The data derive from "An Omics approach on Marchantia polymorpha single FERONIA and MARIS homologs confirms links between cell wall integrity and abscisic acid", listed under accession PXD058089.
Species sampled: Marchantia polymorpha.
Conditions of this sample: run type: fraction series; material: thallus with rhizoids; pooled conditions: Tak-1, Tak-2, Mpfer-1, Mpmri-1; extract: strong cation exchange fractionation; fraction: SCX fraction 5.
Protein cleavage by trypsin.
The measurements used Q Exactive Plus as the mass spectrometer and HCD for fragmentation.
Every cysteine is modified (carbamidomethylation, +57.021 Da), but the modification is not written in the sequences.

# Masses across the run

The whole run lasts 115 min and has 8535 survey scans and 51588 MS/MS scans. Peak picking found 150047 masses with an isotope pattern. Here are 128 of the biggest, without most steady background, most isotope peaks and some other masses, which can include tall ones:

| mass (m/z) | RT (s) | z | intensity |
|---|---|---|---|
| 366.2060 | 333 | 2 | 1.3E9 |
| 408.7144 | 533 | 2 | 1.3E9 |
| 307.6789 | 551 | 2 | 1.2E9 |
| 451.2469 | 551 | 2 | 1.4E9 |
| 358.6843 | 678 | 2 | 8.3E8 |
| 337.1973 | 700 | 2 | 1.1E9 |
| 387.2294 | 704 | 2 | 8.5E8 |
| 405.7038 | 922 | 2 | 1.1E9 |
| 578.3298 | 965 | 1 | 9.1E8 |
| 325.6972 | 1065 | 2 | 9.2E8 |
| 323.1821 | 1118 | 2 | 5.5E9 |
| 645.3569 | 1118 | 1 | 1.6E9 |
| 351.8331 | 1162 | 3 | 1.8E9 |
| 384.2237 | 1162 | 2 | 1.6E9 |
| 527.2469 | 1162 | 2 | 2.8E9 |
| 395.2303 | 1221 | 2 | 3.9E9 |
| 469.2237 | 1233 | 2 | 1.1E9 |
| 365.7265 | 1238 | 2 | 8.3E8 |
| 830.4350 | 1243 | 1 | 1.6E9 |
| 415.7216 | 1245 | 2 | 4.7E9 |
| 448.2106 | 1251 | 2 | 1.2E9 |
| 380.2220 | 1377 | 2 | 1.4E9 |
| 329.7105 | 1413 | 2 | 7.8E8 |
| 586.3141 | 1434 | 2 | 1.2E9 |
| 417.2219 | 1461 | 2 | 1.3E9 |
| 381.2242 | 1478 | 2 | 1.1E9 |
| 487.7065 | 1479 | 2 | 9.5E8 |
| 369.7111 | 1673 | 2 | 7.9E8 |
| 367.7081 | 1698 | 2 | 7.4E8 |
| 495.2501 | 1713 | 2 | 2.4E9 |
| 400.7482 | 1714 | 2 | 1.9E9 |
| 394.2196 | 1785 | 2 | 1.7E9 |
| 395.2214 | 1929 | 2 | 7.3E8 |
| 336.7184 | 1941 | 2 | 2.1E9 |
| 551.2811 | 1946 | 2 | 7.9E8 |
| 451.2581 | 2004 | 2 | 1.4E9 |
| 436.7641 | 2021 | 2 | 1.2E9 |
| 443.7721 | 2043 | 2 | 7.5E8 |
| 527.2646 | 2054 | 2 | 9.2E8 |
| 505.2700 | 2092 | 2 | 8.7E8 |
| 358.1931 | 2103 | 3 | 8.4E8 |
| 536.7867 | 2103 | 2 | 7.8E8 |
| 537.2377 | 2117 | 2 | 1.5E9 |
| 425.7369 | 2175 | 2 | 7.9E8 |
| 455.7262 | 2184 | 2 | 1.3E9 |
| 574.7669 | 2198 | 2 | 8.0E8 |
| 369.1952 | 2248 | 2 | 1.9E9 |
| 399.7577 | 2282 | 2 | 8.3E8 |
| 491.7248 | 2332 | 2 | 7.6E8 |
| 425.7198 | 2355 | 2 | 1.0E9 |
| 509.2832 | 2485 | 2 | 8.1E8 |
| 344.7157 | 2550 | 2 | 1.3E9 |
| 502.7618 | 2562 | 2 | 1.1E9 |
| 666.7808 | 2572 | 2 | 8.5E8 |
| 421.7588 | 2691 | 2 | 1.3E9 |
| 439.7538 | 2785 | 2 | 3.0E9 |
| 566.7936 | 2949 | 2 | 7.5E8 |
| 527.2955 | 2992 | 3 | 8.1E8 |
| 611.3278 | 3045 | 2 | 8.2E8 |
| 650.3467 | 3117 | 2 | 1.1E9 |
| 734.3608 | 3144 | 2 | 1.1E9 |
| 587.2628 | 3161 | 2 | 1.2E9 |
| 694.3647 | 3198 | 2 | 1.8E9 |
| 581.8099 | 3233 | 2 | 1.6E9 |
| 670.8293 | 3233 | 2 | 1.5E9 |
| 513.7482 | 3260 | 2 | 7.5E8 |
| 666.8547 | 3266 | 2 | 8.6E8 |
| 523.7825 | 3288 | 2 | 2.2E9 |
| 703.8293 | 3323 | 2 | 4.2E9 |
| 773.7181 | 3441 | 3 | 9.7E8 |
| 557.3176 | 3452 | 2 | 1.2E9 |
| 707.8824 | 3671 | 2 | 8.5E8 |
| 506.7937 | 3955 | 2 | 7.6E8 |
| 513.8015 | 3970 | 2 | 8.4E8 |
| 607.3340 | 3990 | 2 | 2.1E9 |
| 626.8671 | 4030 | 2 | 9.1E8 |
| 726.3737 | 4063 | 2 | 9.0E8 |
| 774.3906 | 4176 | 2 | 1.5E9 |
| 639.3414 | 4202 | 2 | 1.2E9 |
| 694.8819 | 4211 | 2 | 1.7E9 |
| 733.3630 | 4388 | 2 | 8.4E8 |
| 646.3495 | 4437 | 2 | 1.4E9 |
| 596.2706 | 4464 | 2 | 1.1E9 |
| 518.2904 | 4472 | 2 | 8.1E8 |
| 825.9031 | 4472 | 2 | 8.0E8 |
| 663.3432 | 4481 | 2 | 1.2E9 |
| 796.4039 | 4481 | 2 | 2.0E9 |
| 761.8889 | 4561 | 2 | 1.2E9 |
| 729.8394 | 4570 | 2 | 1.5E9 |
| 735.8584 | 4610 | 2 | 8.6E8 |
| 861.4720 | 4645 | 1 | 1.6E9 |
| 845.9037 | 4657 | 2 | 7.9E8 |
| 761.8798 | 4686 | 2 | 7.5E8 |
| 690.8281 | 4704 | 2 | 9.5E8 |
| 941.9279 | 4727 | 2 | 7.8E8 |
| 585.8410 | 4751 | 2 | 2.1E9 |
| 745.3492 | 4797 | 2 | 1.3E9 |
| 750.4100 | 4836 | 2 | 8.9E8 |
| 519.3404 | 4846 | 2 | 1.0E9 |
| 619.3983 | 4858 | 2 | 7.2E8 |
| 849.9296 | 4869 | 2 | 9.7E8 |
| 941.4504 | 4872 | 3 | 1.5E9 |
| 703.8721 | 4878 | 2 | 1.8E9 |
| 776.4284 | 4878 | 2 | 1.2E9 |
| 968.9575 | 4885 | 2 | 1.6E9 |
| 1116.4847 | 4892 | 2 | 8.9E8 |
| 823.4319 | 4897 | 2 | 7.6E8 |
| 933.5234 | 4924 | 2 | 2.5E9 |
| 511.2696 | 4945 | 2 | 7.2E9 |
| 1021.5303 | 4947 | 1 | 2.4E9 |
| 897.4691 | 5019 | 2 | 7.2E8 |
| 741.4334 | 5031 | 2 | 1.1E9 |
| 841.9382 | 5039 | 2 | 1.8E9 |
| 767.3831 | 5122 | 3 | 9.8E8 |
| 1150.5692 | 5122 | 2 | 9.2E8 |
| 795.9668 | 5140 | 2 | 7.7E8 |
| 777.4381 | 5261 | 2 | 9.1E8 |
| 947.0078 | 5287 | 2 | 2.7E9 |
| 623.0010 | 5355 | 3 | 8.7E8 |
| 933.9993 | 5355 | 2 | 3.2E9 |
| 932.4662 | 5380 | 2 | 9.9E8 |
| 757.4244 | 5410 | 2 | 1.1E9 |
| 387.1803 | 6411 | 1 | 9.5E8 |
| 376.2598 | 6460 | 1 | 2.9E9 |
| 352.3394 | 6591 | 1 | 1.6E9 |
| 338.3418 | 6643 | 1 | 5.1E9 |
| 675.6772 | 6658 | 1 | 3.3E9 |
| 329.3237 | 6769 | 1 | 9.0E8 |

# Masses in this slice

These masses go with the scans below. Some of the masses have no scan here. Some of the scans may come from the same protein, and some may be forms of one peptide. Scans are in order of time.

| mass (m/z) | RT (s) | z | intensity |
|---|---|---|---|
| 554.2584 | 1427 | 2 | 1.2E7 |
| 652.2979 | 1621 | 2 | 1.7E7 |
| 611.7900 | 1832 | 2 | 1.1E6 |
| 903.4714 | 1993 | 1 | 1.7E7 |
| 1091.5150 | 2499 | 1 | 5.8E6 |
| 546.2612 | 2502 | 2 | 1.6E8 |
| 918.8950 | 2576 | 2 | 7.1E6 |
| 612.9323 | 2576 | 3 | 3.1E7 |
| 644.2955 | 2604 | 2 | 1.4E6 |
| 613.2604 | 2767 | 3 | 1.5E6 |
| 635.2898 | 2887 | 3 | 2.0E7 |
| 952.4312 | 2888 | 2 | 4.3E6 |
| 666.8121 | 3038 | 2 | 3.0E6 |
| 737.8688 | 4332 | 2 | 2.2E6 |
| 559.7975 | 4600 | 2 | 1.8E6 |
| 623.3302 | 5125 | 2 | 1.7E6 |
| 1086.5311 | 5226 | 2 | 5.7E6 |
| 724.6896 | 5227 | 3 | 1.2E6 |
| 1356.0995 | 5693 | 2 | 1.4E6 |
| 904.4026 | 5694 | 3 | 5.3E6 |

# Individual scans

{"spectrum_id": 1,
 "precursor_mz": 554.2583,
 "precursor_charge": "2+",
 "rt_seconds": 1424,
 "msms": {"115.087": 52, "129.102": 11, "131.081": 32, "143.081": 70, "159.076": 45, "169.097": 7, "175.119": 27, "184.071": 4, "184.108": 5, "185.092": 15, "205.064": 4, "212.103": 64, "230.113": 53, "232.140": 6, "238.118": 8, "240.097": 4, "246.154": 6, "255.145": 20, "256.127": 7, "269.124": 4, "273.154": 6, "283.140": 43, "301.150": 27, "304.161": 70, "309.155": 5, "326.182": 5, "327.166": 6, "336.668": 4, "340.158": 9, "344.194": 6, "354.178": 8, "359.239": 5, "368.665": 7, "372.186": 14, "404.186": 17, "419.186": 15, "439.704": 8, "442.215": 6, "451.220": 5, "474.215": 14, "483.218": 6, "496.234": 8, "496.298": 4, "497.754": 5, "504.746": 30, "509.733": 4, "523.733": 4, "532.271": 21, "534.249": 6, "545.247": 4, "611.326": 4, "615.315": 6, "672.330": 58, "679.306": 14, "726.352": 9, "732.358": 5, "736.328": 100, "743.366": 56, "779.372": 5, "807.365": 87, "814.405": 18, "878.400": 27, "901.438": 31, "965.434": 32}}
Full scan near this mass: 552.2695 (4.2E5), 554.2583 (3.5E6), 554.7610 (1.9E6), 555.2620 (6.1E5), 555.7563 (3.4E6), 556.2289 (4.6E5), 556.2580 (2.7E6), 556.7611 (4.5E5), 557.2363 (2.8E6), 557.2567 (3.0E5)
Fragment annotation:
  175.119 y1 +R
  304.161 y2 +E
  419.186 y3 +D
  532.271 y4 +L
  679.306 y5 +M[Oxidation]
  340.158 y5^2
  736.328 y6 +G
  368.665 y6^2
  807.365 y7 +A
  404.186 y7^2
  878.400 y8 +A
  439.704 y8^2
  965.434 y9 +S
  483.218 y9^2
  143.081 b2 +AA
  230.113 b3 +S
  301.150 b4 +A
  372.186 b5 +A
  672.330 y6-CH4SO
  336.668 y6-CH4SO^2
  743.366 y7-CH4SO
  814.405 y8-CH4SO
  901.438 y9-CH4SO
  451.220 y9-CH4SO^2
  474.215 y9-H2O^2
  509.733 y10-H2O^2
  212.103 b3-H2O
  283.140 b4-H2O
  354.178 b5-H2O
  115.087 a2
  273.154 a4
  344.194 a5
  545.247 precursor-H2O^2
  131.081 int(AS-CO)
  159.076 int(AS)
  205.064 int(GM[Oxidation])
Ranking:
1) AASAAGM[Oxidation]LDER (confidence 99%)

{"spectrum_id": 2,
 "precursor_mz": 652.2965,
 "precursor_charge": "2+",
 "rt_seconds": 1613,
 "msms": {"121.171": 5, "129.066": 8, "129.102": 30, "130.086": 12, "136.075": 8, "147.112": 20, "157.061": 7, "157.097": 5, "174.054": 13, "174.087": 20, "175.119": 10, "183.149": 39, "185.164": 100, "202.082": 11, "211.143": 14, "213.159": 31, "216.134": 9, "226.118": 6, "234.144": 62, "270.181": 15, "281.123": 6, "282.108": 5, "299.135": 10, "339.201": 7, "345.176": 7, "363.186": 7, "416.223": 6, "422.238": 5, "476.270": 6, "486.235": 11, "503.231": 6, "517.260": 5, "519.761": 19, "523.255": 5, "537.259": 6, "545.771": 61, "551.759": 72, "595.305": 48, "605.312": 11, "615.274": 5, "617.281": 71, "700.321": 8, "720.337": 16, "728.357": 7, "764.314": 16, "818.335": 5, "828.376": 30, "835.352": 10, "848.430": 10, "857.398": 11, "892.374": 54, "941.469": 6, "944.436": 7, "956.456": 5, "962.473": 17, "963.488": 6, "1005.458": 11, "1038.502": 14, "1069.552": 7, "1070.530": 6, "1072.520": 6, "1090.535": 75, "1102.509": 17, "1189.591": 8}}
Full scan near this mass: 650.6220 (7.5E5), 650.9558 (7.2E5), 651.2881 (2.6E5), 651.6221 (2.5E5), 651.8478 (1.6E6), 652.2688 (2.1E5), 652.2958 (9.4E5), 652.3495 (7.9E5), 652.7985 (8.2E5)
Fragment annotation:
  175.119 y1 +R
  617.281 y5
  764.314 y6 +M[Oxidation]
  835.352 y7 +A
  892.374 y8 +G
  1005.458 y9 +I
  503.231 y9^2
  1102.509 y10 +P
  551.759 y10^2
  202.082 b2 +NS
  299.135 b3 +P
  700.321 y6-CH4SO
  828.376 y8-CH4SO
  519.761 y10-CH4SO^2
  281.123 b3-H2O
  282.108 b3-NH3
  523.255 b6-NH3
  174.087 a2
  339.201 int(PIGA)
  486.235 int(PIGAM[Oxidation])
Ranking:
1) NSPIGAM[Oxidation]PGCQR (confidence 99%)
Likely also present: IVGANKDELESK (2+, m/z 651.85): y1 147.112, b2 213.159, y2 234.144, b3 270.181, y3 363.186, y4 476.270, y5 605.312, y6 720.337, y7 848.430, y8 962.473, b10 1069.552, y10 1090.535

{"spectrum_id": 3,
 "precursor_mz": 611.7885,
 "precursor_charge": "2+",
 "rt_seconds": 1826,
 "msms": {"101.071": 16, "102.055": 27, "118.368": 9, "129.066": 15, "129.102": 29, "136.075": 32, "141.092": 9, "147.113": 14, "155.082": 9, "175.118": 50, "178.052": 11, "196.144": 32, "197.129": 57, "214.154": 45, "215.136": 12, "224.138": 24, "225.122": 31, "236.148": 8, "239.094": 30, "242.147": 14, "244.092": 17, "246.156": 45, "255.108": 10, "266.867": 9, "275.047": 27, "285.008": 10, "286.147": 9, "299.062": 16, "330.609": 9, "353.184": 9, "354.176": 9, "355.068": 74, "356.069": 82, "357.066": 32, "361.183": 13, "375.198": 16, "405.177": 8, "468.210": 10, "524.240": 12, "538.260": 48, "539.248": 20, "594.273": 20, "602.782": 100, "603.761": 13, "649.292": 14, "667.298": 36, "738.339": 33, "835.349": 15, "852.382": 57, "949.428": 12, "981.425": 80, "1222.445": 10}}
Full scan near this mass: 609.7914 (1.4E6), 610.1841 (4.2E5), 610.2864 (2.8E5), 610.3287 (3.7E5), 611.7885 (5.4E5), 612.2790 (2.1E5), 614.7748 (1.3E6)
Fragment annotation:
  175.118 y1 +R
  246.156 y2 +A
  375.198 y3 +E
  538.260 y4 +Y
  667.298 y5 +E
  738.339 y6 +A
  852.382 y7 +N
  981.425 y8 +E
  242.147 b2 +QL
  649.292 y5-H2O
  835.349 y7-NH3
  224.138 b2-H2O
  225.122 b2-NH3
  353.184 b3-H2O
  468.210 b4-NH3
  539.248 b5-NH3
  101.071 a1
  214.154 a2
  602.782 precursor-H2O^2
  244.092 int(EN)
  102.055 imm E
  136.075 imm Y
Ranking:
1) QLENAEYEAR (confidence 99%)

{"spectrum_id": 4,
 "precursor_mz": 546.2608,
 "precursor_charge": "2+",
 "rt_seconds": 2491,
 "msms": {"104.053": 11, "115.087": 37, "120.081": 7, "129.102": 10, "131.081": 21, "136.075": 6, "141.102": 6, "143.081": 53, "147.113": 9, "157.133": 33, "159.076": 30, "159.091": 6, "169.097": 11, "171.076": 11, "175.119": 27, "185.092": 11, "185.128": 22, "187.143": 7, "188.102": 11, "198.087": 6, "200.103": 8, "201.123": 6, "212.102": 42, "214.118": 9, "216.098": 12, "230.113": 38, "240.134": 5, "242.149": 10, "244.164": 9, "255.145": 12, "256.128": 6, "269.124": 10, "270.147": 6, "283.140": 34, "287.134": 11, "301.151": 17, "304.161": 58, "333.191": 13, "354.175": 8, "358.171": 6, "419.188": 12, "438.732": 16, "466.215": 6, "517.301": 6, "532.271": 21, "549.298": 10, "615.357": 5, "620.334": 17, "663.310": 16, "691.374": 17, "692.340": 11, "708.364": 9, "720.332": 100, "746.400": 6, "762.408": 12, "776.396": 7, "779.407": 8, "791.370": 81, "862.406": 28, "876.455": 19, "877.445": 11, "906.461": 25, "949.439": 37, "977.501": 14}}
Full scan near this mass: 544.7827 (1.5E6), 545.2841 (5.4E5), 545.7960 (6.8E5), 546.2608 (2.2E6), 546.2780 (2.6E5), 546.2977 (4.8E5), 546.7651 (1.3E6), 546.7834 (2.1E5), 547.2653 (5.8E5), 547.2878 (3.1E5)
Against scan 1, this peptide measures about 15.99 Da lighter. The peaks in common include that scan's b2, b3, b4, y1, y2, y3 and y4. Moved by the same mass: scan 1's y5 to 663.310, y6 to 720.332, y7 to 791.370, y8 to 862.406, y9 to 949.439.
Fragment annotation:
  175.119 y1 +R
  304.161 y2 +E
  419.188 y3 +D
  532.271 y4 +L
  663.310 y5 +M
  720.332 y6 +G
  791.370 y7 +A
  862.406 y8 +A
  949.439 y9 +S
  143.081 b2 +AA
  230.113 b3 +S
  301.151 b4 +A
  287.134 y2-NH3
  466.215 y9-H2O^2
  212.102 b3-H2O
  283.140 b4-H2O
  354.175 b5-H2O
  115.087 a2
  131.081 int(AS-CO)
  159.076 int(AS)
  200.103 int(AAG)
  104.053 imm M
Ranking:
1) AASAAGMLDER (confidence 99%)

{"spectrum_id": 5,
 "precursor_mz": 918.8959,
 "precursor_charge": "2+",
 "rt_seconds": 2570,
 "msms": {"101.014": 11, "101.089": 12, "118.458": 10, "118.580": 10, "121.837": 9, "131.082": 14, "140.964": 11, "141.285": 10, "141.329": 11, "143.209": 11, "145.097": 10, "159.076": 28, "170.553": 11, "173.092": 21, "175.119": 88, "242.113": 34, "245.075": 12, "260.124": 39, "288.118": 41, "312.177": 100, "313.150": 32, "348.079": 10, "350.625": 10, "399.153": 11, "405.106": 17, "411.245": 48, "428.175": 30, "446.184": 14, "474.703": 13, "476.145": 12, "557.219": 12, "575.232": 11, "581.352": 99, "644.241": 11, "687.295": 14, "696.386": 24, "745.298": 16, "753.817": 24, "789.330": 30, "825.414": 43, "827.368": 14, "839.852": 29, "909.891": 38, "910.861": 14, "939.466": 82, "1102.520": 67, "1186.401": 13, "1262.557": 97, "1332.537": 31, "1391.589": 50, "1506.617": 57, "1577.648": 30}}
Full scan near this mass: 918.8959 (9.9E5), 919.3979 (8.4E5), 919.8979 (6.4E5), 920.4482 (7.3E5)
Fragment annotation:
  175.119 y1 +R
  312.177 y2 +H
  411.245 y3 +V
  581.352 y5 +GL
  696.386 y6 +D
  825.414 y7 +E
  939.466 y8 +N
  1102.520 y9 +Y
  1262.557 y10 +C
  1391.589 y11 +E
  1506.617 y12 +D
  753.817 y12^2
  1577.648 y13 +A
  789.330 y13^2
  839.852 y14^2 +T
  159.076 b2 +SA
  260.124 b3 +T
  446.184 b5 +AD
  575.232 b6 +E
  687.295 y11-H2O^2
  745.298 y12-NH3^2
  242.113 b3-H2O
  313.150 b4-H2O
  428.175 b5-H2O
  557.219 b6-H2O
  131.082 a2
  909.891 precursor-H2O^2
  145.097 int(AT-CO)
  173.092 int(AT)
  245.075 int(DE)
  288.118 int(TAD)
  405.106 int(DEC)
  476.145 int(ADEC)
Ranking:
1) SATADECYNEDGLVHR (confidence 99%)

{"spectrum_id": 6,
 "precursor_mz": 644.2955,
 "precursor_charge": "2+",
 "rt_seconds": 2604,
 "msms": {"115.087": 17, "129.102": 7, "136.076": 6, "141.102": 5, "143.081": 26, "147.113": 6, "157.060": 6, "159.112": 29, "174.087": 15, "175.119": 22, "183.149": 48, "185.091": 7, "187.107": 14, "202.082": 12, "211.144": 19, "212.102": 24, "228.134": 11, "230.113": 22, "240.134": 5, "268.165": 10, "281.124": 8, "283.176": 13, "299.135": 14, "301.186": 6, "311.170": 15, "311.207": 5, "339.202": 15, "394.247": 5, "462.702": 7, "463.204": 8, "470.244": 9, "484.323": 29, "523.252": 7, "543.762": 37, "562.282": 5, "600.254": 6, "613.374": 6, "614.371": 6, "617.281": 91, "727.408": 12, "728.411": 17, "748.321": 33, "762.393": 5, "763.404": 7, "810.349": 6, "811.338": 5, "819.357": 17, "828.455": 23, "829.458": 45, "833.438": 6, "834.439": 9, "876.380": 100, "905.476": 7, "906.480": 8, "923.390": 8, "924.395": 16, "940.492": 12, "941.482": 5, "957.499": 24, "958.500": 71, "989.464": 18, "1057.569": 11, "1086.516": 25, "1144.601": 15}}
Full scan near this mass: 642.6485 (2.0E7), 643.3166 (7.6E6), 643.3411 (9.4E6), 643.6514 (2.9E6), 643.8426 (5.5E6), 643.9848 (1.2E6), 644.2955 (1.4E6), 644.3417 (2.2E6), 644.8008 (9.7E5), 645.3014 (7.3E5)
Relative to scan 2, this peptide measures about 16.00 Da lighter. Shared peaks include that scan's b2, b3, y1 and y5. Moved by the same mass: that scan's y6 to 748.321, y7 to 819.357, y8 to 876.380, y9 to 989.464, y10 to 1086.516.
Fragment annotation:
  175.119 y1 +R
  463.204 y3 +CQ
  617.281 y5 +PG
  748.321 y6 +M
  819.357 y7 +A
  876.380 y8 +G
  989.464 y9 +I
  1086.516 y10 +P
  543.762 y10^2
  202.082 b2 +NS
  299.135 b3 +P
  600.254 y5-NH3
  281.124 b3-H2O
  523.252 b6-NH3
  174.087 a2
  268.165 int(PIG)
  339.202 int(PIGA)
  470.244 int(PIGAM)
Ranking:
1) NSPIGAMPGCQR (confidence 90%)

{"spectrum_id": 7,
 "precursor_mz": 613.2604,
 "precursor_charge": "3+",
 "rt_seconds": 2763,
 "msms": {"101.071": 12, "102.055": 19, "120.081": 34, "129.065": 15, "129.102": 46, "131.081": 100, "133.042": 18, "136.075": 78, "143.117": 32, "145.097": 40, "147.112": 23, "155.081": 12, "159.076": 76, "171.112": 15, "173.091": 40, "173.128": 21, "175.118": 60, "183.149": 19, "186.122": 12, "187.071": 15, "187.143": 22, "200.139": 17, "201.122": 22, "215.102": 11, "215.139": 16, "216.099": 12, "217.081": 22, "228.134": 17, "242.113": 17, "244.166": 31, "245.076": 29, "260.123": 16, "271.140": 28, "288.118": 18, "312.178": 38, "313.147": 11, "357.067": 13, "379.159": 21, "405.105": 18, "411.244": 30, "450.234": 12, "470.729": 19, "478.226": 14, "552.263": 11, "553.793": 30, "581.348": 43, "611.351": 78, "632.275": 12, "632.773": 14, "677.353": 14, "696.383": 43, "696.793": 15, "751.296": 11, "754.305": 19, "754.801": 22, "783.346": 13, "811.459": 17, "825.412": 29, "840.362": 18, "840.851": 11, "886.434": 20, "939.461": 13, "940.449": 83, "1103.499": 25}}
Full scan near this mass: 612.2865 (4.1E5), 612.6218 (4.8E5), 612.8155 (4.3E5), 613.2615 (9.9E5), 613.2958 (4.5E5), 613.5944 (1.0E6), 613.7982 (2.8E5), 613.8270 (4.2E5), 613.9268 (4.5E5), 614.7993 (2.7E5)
Compared with scan 5, the neutral mass is about 0.98 Da heavier. Shared peaks include that scan's b2, b3, y1, y2, y3, y5, y6 and y7. Moved by the same mass, divided by the ion's charge: that scan's y8 to 940.449, y9 to 1103.499, y12^2 to 754.305, y14^2 to 840.362.
Fragment annotation:
  175.118 y1 +R
  312.178 y2 +H
  411.244 y3 +V
  581.348 y5 +GL
  696.383 y6 +D
  825.412 y7 +E
  940.449 y8 +N[Deamidated]
  470.729 y8^2
  1103.499 y9 +Y
  552.263 y9^2
  632.275 y10^2 +C
  696.793 y11^2 +E
  754.305 y12^2 +D
  840.362 y14^2 +TA
  159.076 b2 +SA
  260.123 b3 +T
  242.113 b3-H2O
  313.147 b4-H2O
  131.081 a2
  143.117 int(GL-CO)
  145.097 int(AT-CO)
  155.081 int(AT-H2O)
  171.112 int(GL)
  173.091 int(AT)
  187.071 int(AD)
  217.081 int(DE-CO)
  245.076 int(DE)
  288.118 int(TAD)
  405.105 int(DEC)
  102.055 imm E
  133.042 imm C(cam)
  136.075 imm Y
  632.773 y10^2 13C
  754.801 y12^2 13C
Ranking:
1) SATADECYN[Deamidated]EDGLVHR (confidence 99%)

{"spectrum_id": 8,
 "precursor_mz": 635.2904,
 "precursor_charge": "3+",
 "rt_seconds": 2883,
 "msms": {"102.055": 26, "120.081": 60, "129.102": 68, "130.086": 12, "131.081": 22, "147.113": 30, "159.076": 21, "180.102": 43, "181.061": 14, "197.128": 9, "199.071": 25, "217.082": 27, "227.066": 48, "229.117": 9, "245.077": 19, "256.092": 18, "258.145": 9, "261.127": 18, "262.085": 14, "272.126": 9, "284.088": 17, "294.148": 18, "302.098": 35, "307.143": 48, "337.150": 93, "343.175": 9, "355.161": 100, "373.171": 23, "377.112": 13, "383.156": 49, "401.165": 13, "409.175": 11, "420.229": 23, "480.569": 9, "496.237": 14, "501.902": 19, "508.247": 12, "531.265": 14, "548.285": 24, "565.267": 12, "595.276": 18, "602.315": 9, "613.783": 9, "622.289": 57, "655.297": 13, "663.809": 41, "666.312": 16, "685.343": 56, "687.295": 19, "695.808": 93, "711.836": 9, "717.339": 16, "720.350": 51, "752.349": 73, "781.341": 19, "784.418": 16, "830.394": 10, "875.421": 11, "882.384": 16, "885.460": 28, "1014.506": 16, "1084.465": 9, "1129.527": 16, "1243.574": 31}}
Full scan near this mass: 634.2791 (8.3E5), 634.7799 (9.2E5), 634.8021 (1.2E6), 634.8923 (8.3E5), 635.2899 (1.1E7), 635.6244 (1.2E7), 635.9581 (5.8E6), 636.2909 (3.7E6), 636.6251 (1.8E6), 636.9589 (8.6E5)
Fragment annotation:
  147.113 y1 +K
  307.143 y2 +C
  420.229 y3 +L
  548.285 y4 +Q
  685.343 y5 +H
  343.175 y5^2
  784.418 y6 +V
  885.460 y7 +T
  1014.506 y8 +E
  1129.527 y9 +D
  565.267 y9^2
  1243.574 y10 +N
  622.289 y10^2
  695.808 y11^2 +M[Oxidation]
  752.349 y12^2 +I
  830.394 y14^2 +GV
  245.077 b2 +ED
  302.098 b3 +G
  401.165 b4 +V
  129.102 y1-H2O
  130.086 y1-NH3
  531.265 y4-NH3
  613.783 y10-NH3^2
  663.809 y11-CH4SO^2
  687.295 y11-NH3^2
  720.350 y12-CH4SO^2
  227.066 b2-H2O
  284.088 b3-H2O
  383.156 b4-H2O
  496.237 b5-H2O
  102.055 a1
  217.082 a2
  373.171 a4
  261.127 int(IM[Oxidation])
  262.085 int(M[Oxidation]N)
  377.112 int(M[Oxidation]ND)
Ranking:
1) EDGVIM[Oxidation]NDETVHQLCK (confidence 99%)

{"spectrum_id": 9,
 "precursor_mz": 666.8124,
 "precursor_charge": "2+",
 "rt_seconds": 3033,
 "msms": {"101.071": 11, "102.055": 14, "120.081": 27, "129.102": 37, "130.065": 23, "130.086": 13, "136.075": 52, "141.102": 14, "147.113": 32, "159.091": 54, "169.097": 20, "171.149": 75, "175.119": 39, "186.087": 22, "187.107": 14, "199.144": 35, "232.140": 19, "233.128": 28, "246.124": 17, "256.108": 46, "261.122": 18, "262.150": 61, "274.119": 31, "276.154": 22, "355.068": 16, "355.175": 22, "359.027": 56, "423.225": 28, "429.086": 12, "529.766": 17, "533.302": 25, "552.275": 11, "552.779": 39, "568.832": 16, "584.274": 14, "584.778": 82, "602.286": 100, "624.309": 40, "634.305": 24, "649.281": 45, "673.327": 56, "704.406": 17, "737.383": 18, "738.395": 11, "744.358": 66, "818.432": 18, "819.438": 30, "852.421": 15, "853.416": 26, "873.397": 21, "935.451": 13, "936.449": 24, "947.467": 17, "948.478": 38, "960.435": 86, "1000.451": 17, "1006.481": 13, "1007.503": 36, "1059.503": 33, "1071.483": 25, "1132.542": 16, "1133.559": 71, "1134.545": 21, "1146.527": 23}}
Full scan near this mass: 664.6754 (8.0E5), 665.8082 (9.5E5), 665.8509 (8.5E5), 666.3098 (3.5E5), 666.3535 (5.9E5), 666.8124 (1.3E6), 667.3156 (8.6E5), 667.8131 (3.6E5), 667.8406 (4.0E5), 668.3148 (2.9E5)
Fragment annotation:
  175.119 y1 +R
  262.150 y2 +S
  602.286 y6
  673.327 y7 +A
  744.358 y8 +A
  873.397 y9 +E
  960.435 y10 +S
  1059.503 y11 +V
  1146.527 y12 +S
  274.119 b2 +WS
  1071.483 b11
  584.274 y6-H2O
  256.108 b2-H2O
  355.175 b3-H2O
  246.124 a2
  102.055 imm E
  159.091 imm W
Ranking:
1) WSVSEAAPAGDSR (confidence 99%)

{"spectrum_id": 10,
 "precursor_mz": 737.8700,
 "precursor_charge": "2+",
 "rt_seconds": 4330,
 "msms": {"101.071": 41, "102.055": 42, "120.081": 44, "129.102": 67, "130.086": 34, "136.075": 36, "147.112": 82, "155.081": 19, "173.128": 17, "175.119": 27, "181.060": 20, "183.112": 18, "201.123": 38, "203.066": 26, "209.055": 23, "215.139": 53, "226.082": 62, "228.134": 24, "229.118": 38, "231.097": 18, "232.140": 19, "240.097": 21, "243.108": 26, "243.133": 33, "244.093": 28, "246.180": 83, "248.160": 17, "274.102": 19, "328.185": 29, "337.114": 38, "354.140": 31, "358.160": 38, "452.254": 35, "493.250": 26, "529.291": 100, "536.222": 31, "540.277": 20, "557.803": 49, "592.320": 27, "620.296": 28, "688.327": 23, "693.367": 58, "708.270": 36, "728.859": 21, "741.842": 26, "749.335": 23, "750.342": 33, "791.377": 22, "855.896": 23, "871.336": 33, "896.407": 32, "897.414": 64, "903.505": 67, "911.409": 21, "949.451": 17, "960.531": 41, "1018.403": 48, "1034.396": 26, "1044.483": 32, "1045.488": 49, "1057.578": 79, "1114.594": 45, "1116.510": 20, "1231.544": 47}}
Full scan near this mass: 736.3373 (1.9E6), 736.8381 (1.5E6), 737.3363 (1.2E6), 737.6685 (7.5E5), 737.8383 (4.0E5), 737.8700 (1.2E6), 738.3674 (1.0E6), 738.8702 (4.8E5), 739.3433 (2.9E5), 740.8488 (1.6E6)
Fragment annotation:
  175.119 y1 +R
  232.140 y2 +G
  493.250 y4 +NF
  592.320 y5 +V
  693.367 y6 +T
  903.505 y8 +PI
  452.254 y8^2
  960.531 y9 +G
  1057.578 y10 +P
  529.291 y10^2
  1114.594 y11 +G
  557.803 y11^2
  203.066 b2 +SD
  274.102 b3 +A
  728.859 precursor-H2O^2
  120.081 imm F
Ranking:
1) SDASGPGPITVNFGR (confidence 99%)

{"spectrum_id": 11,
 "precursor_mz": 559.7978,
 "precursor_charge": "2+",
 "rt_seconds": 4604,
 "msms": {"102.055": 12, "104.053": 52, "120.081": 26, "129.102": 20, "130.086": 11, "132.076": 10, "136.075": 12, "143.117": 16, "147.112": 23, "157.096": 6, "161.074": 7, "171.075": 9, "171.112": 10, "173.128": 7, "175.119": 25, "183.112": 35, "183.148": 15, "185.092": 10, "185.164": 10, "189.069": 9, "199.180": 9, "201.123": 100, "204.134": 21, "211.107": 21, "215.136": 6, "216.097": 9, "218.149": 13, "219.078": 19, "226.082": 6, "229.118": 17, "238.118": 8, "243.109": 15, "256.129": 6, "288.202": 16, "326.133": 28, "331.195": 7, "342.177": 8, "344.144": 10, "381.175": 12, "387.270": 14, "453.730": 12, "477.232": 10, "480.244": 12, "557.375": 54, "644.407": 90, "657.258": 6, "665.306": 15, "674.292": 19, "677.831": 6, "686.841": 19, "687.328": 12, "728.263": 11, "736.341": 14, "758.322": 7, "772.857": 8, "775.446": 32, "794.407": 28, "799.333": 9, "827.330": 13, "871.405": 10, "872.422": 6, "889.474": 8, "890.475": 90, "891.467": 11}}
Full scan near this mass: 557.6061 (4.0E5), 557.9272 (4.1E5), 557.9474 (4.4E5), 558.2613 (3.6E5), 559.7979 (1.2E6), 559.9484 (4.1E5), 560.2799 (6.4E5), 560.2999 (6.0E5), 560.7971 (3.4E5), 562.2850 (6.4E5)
Fragment annotation:
  175.119 y1 +R
  288.202 y2 +L
  387.270 y3 +V
  557.375 y5 +GL
  644.407 y6 +S
  775.446 y7 +M
  890.475 y8 +D
  229.118 b2 +EV
  344.144 b3 +D
  211.107 b2-H2O
  326.133 b3-H2O
  102.055 a1
  201.123 a2
  143.117 int(GL-CO)
  171.112 int(GL)
  219.078 int(MS)
  104.053 imm M
Ranking:
1) EVDMSGLVLR (confidence 99%)

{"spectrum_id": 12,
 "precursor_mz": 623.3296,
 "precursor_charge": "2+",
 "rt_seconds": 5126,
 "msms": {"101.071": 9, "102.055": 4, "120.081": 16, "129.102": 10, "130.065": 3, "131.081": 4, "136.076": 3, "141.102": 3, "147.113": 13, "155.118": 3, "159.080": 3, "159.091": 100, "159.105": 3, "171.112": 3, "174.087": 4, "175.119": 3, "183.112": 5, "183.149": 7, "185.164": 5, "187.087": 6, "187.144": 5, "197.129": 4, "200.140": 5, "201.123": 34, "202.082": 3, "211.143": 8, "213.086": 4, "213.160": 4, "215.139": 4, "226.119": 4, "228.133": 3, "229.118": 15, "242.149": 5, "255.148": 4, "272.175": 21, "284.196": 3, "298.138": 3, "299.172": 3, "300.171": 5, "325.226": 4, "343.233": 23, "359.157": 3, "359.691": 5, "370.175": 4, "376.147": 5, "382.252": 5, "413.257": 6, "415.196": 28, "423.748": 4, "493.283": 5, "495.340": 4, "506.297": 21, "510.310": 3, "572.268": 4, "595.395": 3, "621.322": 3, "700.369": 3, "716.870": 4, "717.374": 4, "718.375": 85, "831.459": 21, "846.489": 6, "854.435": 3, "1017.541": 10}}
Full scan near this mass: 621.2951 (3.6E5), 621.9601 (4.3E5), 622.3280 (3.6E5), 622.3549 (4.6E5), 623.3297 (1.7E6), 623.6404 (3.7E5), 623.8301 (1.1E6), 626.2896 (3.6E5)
Fragment annotation:
  147.113 y1 +K
  343.233 y3 +PV
  506.297 y4 +Y
  621.322 y5 +D
  718.375 y6 +P
  359.691 y6^2
  831.459 y7 +I
  1017.541 y8 +W
  229.118 b2 +DL
  415.196 b3 +W
  129.102 y1-H2O
  325.226 y3-H2O
  700.369 y6-H2O
  201.123 a2
  183.149 int(IP-CO)
  197.129 int(PV)
  211.143 int(IP)
  213.086 int(PD)
  272.175 int(LW-CO)
  300.171 int(LW)
  376.147 int(PDY)
  413.257 int(LWI)
  510.310 int(LWIP)
  572.268 int(PDYPV)
  136.076 imm Y
  159.091 imm W
Ranking:
1) DLWIPDYPVK (confidence 99%)

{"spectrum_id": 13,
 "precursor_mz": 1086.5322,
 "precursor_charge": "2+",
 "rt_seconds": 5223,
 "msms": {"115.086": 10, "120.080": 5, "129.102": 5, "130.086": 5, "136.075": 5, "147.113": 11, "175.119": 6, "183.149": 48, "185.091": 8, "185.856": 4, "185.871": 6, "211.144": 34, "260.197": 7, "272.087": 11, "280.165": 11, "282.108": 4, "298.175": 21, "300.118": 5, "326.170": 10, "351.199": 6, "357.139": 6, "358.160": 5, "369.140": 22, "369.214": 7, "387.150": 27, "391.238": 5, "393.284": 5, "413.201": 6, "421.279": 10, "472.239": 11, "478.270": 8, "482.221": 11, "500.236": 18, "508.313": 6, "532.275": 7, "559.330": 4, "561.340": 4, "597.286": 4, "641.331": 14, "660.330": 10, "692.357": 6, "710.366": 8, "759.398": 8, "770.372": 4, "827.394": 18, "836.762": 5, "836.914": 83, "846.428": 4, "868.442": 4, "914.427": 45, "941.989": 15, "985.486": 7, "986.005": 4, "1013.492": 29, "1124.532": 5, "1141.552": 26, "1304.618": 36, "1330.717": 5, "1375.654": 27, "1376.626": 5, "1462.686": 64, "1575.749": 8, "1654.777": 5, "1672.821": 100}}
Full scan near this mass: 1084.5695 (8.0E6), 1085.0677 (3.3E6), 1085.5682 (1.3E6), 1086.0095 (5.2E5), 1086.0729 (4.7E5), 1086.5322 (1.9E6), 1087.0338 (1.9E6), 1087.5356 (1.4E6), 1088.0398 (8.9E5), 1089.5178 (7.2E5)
Fragment annotation:
  147.113 y1 +K
  260.197 y2 +I
  391.238 y3 +M
  478.270 y4 +S
  641.331 y5 +Y
  770.372 y6 +E
  827.394 y7 +G
  914.427 y8 +S
  1013.492 y9 +V
  1141.552 y10 +Q
  1304.618 y11 +Y
  1375.654 y12 +A
  1462.686 y13 +S
  1672.821 y15 +PI
  836.914 y15^2
  941.989 y17^2 +PL
  387.150 b4
  500.236 b5 +L
  597.286 b6 +P
  710.366 b7 +I
  868.442 b9 +SA
  129.102 y1-H2O
  130.086 y1-NH3
  1124.532 y10-NH3
  272.087 b3-H2O
  369.140 b4-H2O
  482.221 b5-H2O
  692.357 b7-H2O
  472.239 a5
  183.149 int(PL-CO)
  185.091 int(SP)
  211.144 int(PL)
  280.165 int(SPL-H2O)
  298.175 int(SPL)
  369.214 int(PISA)
  421.279 int(PLPI)
  508.313 int(PLPIS)
  532.275 int(PISAY)
  660.330 int(PISAYQ)
  136.075 imm Y
Ranking:
1) DSSPLPISAYQVSGEYSMIK (confidence 99%)

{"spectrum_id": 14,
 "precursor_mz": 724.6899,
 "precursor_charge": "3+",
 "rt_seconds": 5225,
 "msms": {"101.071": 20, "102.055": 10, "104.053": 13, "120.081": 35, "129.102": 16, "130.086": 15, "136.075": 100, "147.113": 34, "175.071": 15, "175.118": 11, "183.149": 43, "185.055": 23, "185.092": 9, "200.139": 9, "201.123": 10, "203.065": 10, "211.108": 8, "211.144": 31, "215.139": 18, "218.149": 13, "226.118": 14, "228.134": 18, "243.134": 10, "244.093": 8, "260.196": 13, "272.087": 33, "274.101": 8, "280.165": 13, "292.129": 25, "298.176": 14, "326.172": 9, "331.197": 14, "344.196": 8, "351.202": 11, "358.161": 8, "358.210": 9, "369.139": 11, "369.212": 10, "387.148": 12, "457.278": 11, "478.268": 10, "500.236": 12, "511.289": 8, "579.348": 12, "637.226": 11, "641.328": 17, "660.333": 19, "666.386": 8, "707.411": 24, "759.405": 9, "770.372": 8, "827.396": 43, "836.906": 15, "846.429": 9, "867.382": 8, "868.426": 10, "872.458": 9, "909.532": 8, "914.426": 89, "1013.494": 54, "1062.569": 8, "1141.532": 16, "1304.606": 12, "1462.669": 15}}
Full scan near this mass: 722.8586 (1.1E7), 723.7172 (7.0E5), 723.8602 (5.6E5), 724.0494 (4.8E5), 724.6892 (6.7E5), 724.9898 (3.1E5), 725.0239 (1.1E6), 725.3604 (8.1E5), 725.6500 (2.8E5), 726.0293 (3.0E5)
The same neutral mass as scan 13, at another charge and at about the same time. Shared peaks include scan 13's y5, y6, y7, y8, y9, y11, y13 and y15^2.
Fragment annotation:
  147.113 y1 +K
  260.196 y2 +I
  478.268 y4 +SM
  641.328 y5 +Y
  770.372 y6 +E
  827.396 y7 +G
  914.426 y8 +S
  1013.494 y9 +V
  1304.606 y11 +YQ
  1462.669 y13 +SA
  836.906 y15^2 +PI
  203.065 b2 +DS
  387.148 b4 +SP
  500.236 b5 +L
  868.426 b9
  129.102 y1-H2O
  130.086 y1-NH3
  185.055 b2-H2O
  272.087 b3-H2O
  369.139 b4-H2O
  1141.532 b11-H2O
  175.071 a2
  183.149 int(PL-CO)
  185.092 int(SP)
  200.139 int(QV-CO)
  201.123 int(IS)
  211.144 int(PL)
  228.134 int(QV)
  274.101 int(SGE)
  280.165 int(SPL-H2O)
  292.129 int(YQ)
  298.176 int(SPL)
  369.212 int(PISA)
  579.348 int(PLPISA)
  660.333 int(PISAYQ)
  101.071 imm Q
  102.055 imm E
  104.053 imm M
  136.075 imm Y
Ranking:
1) DSSPLPISAYQVSGEYSMIK (confidence 99%)

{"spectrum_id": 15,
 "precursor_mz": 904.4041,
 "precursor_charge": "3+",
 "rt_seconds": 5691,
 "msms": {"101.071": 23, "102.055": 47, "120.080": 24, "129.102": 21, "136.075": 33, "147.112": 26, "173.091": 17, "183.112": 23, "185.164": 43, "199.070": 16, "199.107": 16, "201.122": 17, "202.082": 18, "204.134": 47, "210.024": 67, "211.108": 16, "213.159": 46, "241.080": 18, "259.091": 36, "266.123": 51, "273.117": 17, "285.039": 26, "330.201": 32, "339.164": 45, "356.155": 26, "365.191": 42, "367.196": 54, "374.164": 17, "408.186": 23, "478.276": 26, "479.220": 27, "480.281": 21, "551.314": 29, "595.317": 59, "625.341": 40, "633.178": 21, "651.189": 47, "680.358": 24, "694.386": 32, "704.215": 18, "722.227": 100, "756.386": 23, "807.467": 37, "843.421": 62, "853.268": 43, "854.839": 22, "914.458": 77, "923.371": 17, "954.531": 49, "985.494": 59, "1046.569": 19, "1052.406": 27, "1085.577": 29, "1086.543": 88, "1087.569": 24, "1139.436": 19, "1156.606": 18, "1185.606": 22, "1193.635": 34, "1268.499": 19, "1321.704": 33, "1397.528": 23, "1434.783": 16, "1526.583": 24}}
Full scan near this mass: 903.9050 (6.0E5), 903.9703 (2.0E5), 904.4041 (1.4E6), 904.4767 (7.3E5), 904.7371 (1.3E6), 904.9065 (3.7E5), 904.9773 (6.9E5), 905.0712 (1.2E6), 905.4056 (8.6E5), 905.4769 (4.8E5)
Fragment annotation:
  147.112 y1 +K
  204.134 y2 +G
  367.196 y3 +Y
  480.281 y4 +L
  551.314 y5 +A
  680.358 y6 +E
  843.421 y7 +Y
  914.458 y8 +A
  985.494 y9 +A
  1086.543 y10 +T
  1185.606 y11 +V
  213.159 b2 +VL
  923.371 b8
  1052.406 b9 +E
  1139.436 b10 +S
  1268.499 b11 +E
  1397.528 b12 +E
  1526.583 b13 +E
  129.102 y1-H2O
  185.164 a2
  102.055 imm E
  136.075 imm Y
Ranking:
1) VLMGDDYEESEEEVTAAYEALYGK (confidence 99%)

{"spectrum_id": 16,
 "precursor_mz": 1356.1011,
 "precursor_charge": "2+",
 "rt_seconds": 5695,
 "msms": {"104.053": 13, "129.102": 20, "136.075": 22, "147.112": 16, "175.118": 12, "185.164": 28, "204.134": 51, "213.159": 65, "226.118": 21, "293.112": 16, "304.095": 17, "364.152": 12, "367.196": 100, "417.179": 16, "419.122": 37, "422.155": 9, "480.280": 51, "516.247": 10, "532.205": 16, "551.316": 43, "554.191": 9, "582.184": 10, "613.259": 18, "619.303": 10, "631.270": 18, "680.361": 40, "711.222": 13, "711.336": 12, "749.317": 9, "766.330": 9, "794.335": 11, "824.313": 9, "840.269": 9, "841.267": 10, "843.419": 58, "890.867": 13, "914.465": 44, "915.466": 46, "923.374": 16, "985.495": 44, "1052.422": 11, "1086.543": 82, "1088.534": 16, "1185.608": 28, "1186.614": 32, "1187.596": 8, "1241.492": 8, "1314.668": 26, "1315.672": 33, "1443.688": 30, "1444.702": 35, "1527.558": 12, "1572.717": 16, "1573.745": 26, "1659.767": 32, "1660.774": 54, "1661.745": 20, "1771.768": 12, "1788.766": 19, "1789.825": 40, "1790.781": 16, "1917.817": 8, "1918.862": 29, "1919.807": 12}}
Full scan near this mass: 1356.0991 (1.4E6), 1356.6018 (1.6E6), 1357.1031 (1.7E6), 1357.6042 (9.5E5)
The same neutral mass as scan 15, at another charge and at about the same time. The peaks in common include that scan's y4, y5, y6, y7, y8, y9, y10 and y11.
Fragment annotation:
  147.112 y1 +K
  204.134 y2 +G
  367.196 y3 +Y
  480.280 y4 +L
  551.316 y5 +A
  680.361 y6 +E
  843.419 y7 +Y
  914.465 y8 +A
  985.495 y9 +A
  1086.543 y10 +T
  1185.608 y11 +V
  1443.688 y13 +EE
  1659.767 y15 +SE
  213.159 b2 +VL
  516.247 b5 +MGD
  631.270 b6 +D
  794.335 b7 +Y
  923.374 b8 +E
  1052.422 b9 +E
  129.102 y1-H2O
  1771.768 y16-NH3
  613.259 b6-H2O
  185.164 a2
  293.112 int(YE)
  304.095 int(MGD)
  364.152 int(AYE)
  417.179 int(LMGD)
  419.122 int(MGDD)
  422.155 int(YEE)
  104.053 imm M
  136.075 imm Y
  915.466 y8 13C
  1186.614 y11 13C
  1444.702 y13 13C
  1660.774 y15 13C
Ranking:
1) VLMGDDYEESEEEVTAAYEALYGK (confidence 99%)

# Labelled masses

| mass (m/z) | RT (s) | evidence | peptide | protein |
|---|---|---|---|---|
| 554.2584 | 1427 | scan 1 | AASAAGM[Oxidation]LDER | Delta-aminolevulinic acid dehydratase (A0A176W9Z2) |
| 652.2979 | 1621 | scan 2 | NSPIGAM[Oxidation]PGCQR | Delta-aminolevulinic acid dehydratase (A0A176W9Z2) |
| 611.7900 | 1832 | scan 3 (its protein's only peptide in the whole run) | QLENAEYEAR | MalT-like TPR region domain-containing protein (A0AAF6BD45) (rests on one peptide) |
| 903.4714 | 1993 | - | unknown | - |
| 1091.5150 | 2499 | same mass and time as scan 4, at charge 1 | AASAAGMLDER | Delta-aminolevulinic acid dehydratase (A0A176W9Z2) |
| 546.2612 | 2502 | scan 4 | AASAAGMLDER | Delta-aminolevulinic acid dehydratase (A0A176W9Z2) |
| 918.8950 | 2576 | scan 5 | SATADECYNEDGLVHR | Delta-aminolevulinic acid dehydratase (A0A176W9Z2) |
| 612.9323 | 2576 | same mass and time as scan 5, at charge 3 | SATADECYNEDGLVHR | Delta-aminolevulinic acid dehydratase (A0A176W9Z2) |
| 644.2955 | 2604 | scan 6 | NSPIGAMPGCQR | Delta-aminolevulinic acid dehydratase (A0A176W9Z2) |
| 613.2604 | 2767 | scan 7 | SATADECYN[Deamidated]EDGLVHR | Delta-aminolevulinic acid dehydratase (A0A176W9Z2) |
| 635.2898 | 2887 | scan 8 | EDGVIM[Oxidation]NDETVHQLCK | Delta-aminolevulinic acid dehydratase (A0A176W9Z2) |
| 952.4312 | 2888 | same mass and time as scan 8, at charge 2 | EDGVIM[Oxidation]NDETVHQLCK | Delta-aminolevulinic acid dehydratase (A0A176W9Z2) |
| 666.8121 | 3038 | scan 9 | WSVSEAAPAGDSR | Uncharacterized protein (A0AAF6AN07) |
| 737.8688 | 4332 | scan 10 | SDASGPGPITVNFGR | CBM20 domain-containing protein (A0AAF6C015) |
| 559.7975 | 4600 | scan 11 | EVDMSGLVLR | Uncharacterized protein (A0AAF6AN07) |
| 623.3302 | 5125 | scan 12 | DLWIPDYPVK | CBM20 domain-containing protein (A0AAF6C015) |
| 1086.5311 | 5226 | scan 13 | DSSPLPISAYQVSGEYSMIK | Delta-aminolevulinic acid dehydratase (A0A176W9Z2) |
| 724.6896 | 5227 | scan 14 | DSSPLPISAYQVSGEYSMIK | Delta-aminolevulinic acid dehydratase (A0A176W9Z2) |
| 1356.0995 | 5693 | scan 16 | VLMGDDYEESEEEVTAAYEALYGK | Small ribosomal subunit protein uS5c (A0A176WU79) |
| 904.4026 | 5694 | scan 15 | VLMGDDYEESEEEVTAAYEALYGK | Small ribosomal subunit protein uS5c (A0A176WU79) |

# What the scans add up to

- Scans 1, 2, 4, 5, 6, 7, 8, 13 and 14: 5 peptides of Delta-aminolevulinic acid dehydratase (AXG93_2960s1030, A0A176W9Z2). These scans cover residues 161-172, 206-221, 255-270 and 383-413 of its 447 residues.
- Scans 9 and 11: 2 peptides of Uncharacterized protein (Mp_1g08660, A0AAF6AN07). These scans cover residues 153-165 and 1195-1204 of its 1417 residues.
- Scans 10 and 12: 2 peptides of CBM20 domain-containing protein (Mp_7g15630, A0AAF6C015). These scans cover residues 595-604 and 926-940 of its 1428 residues.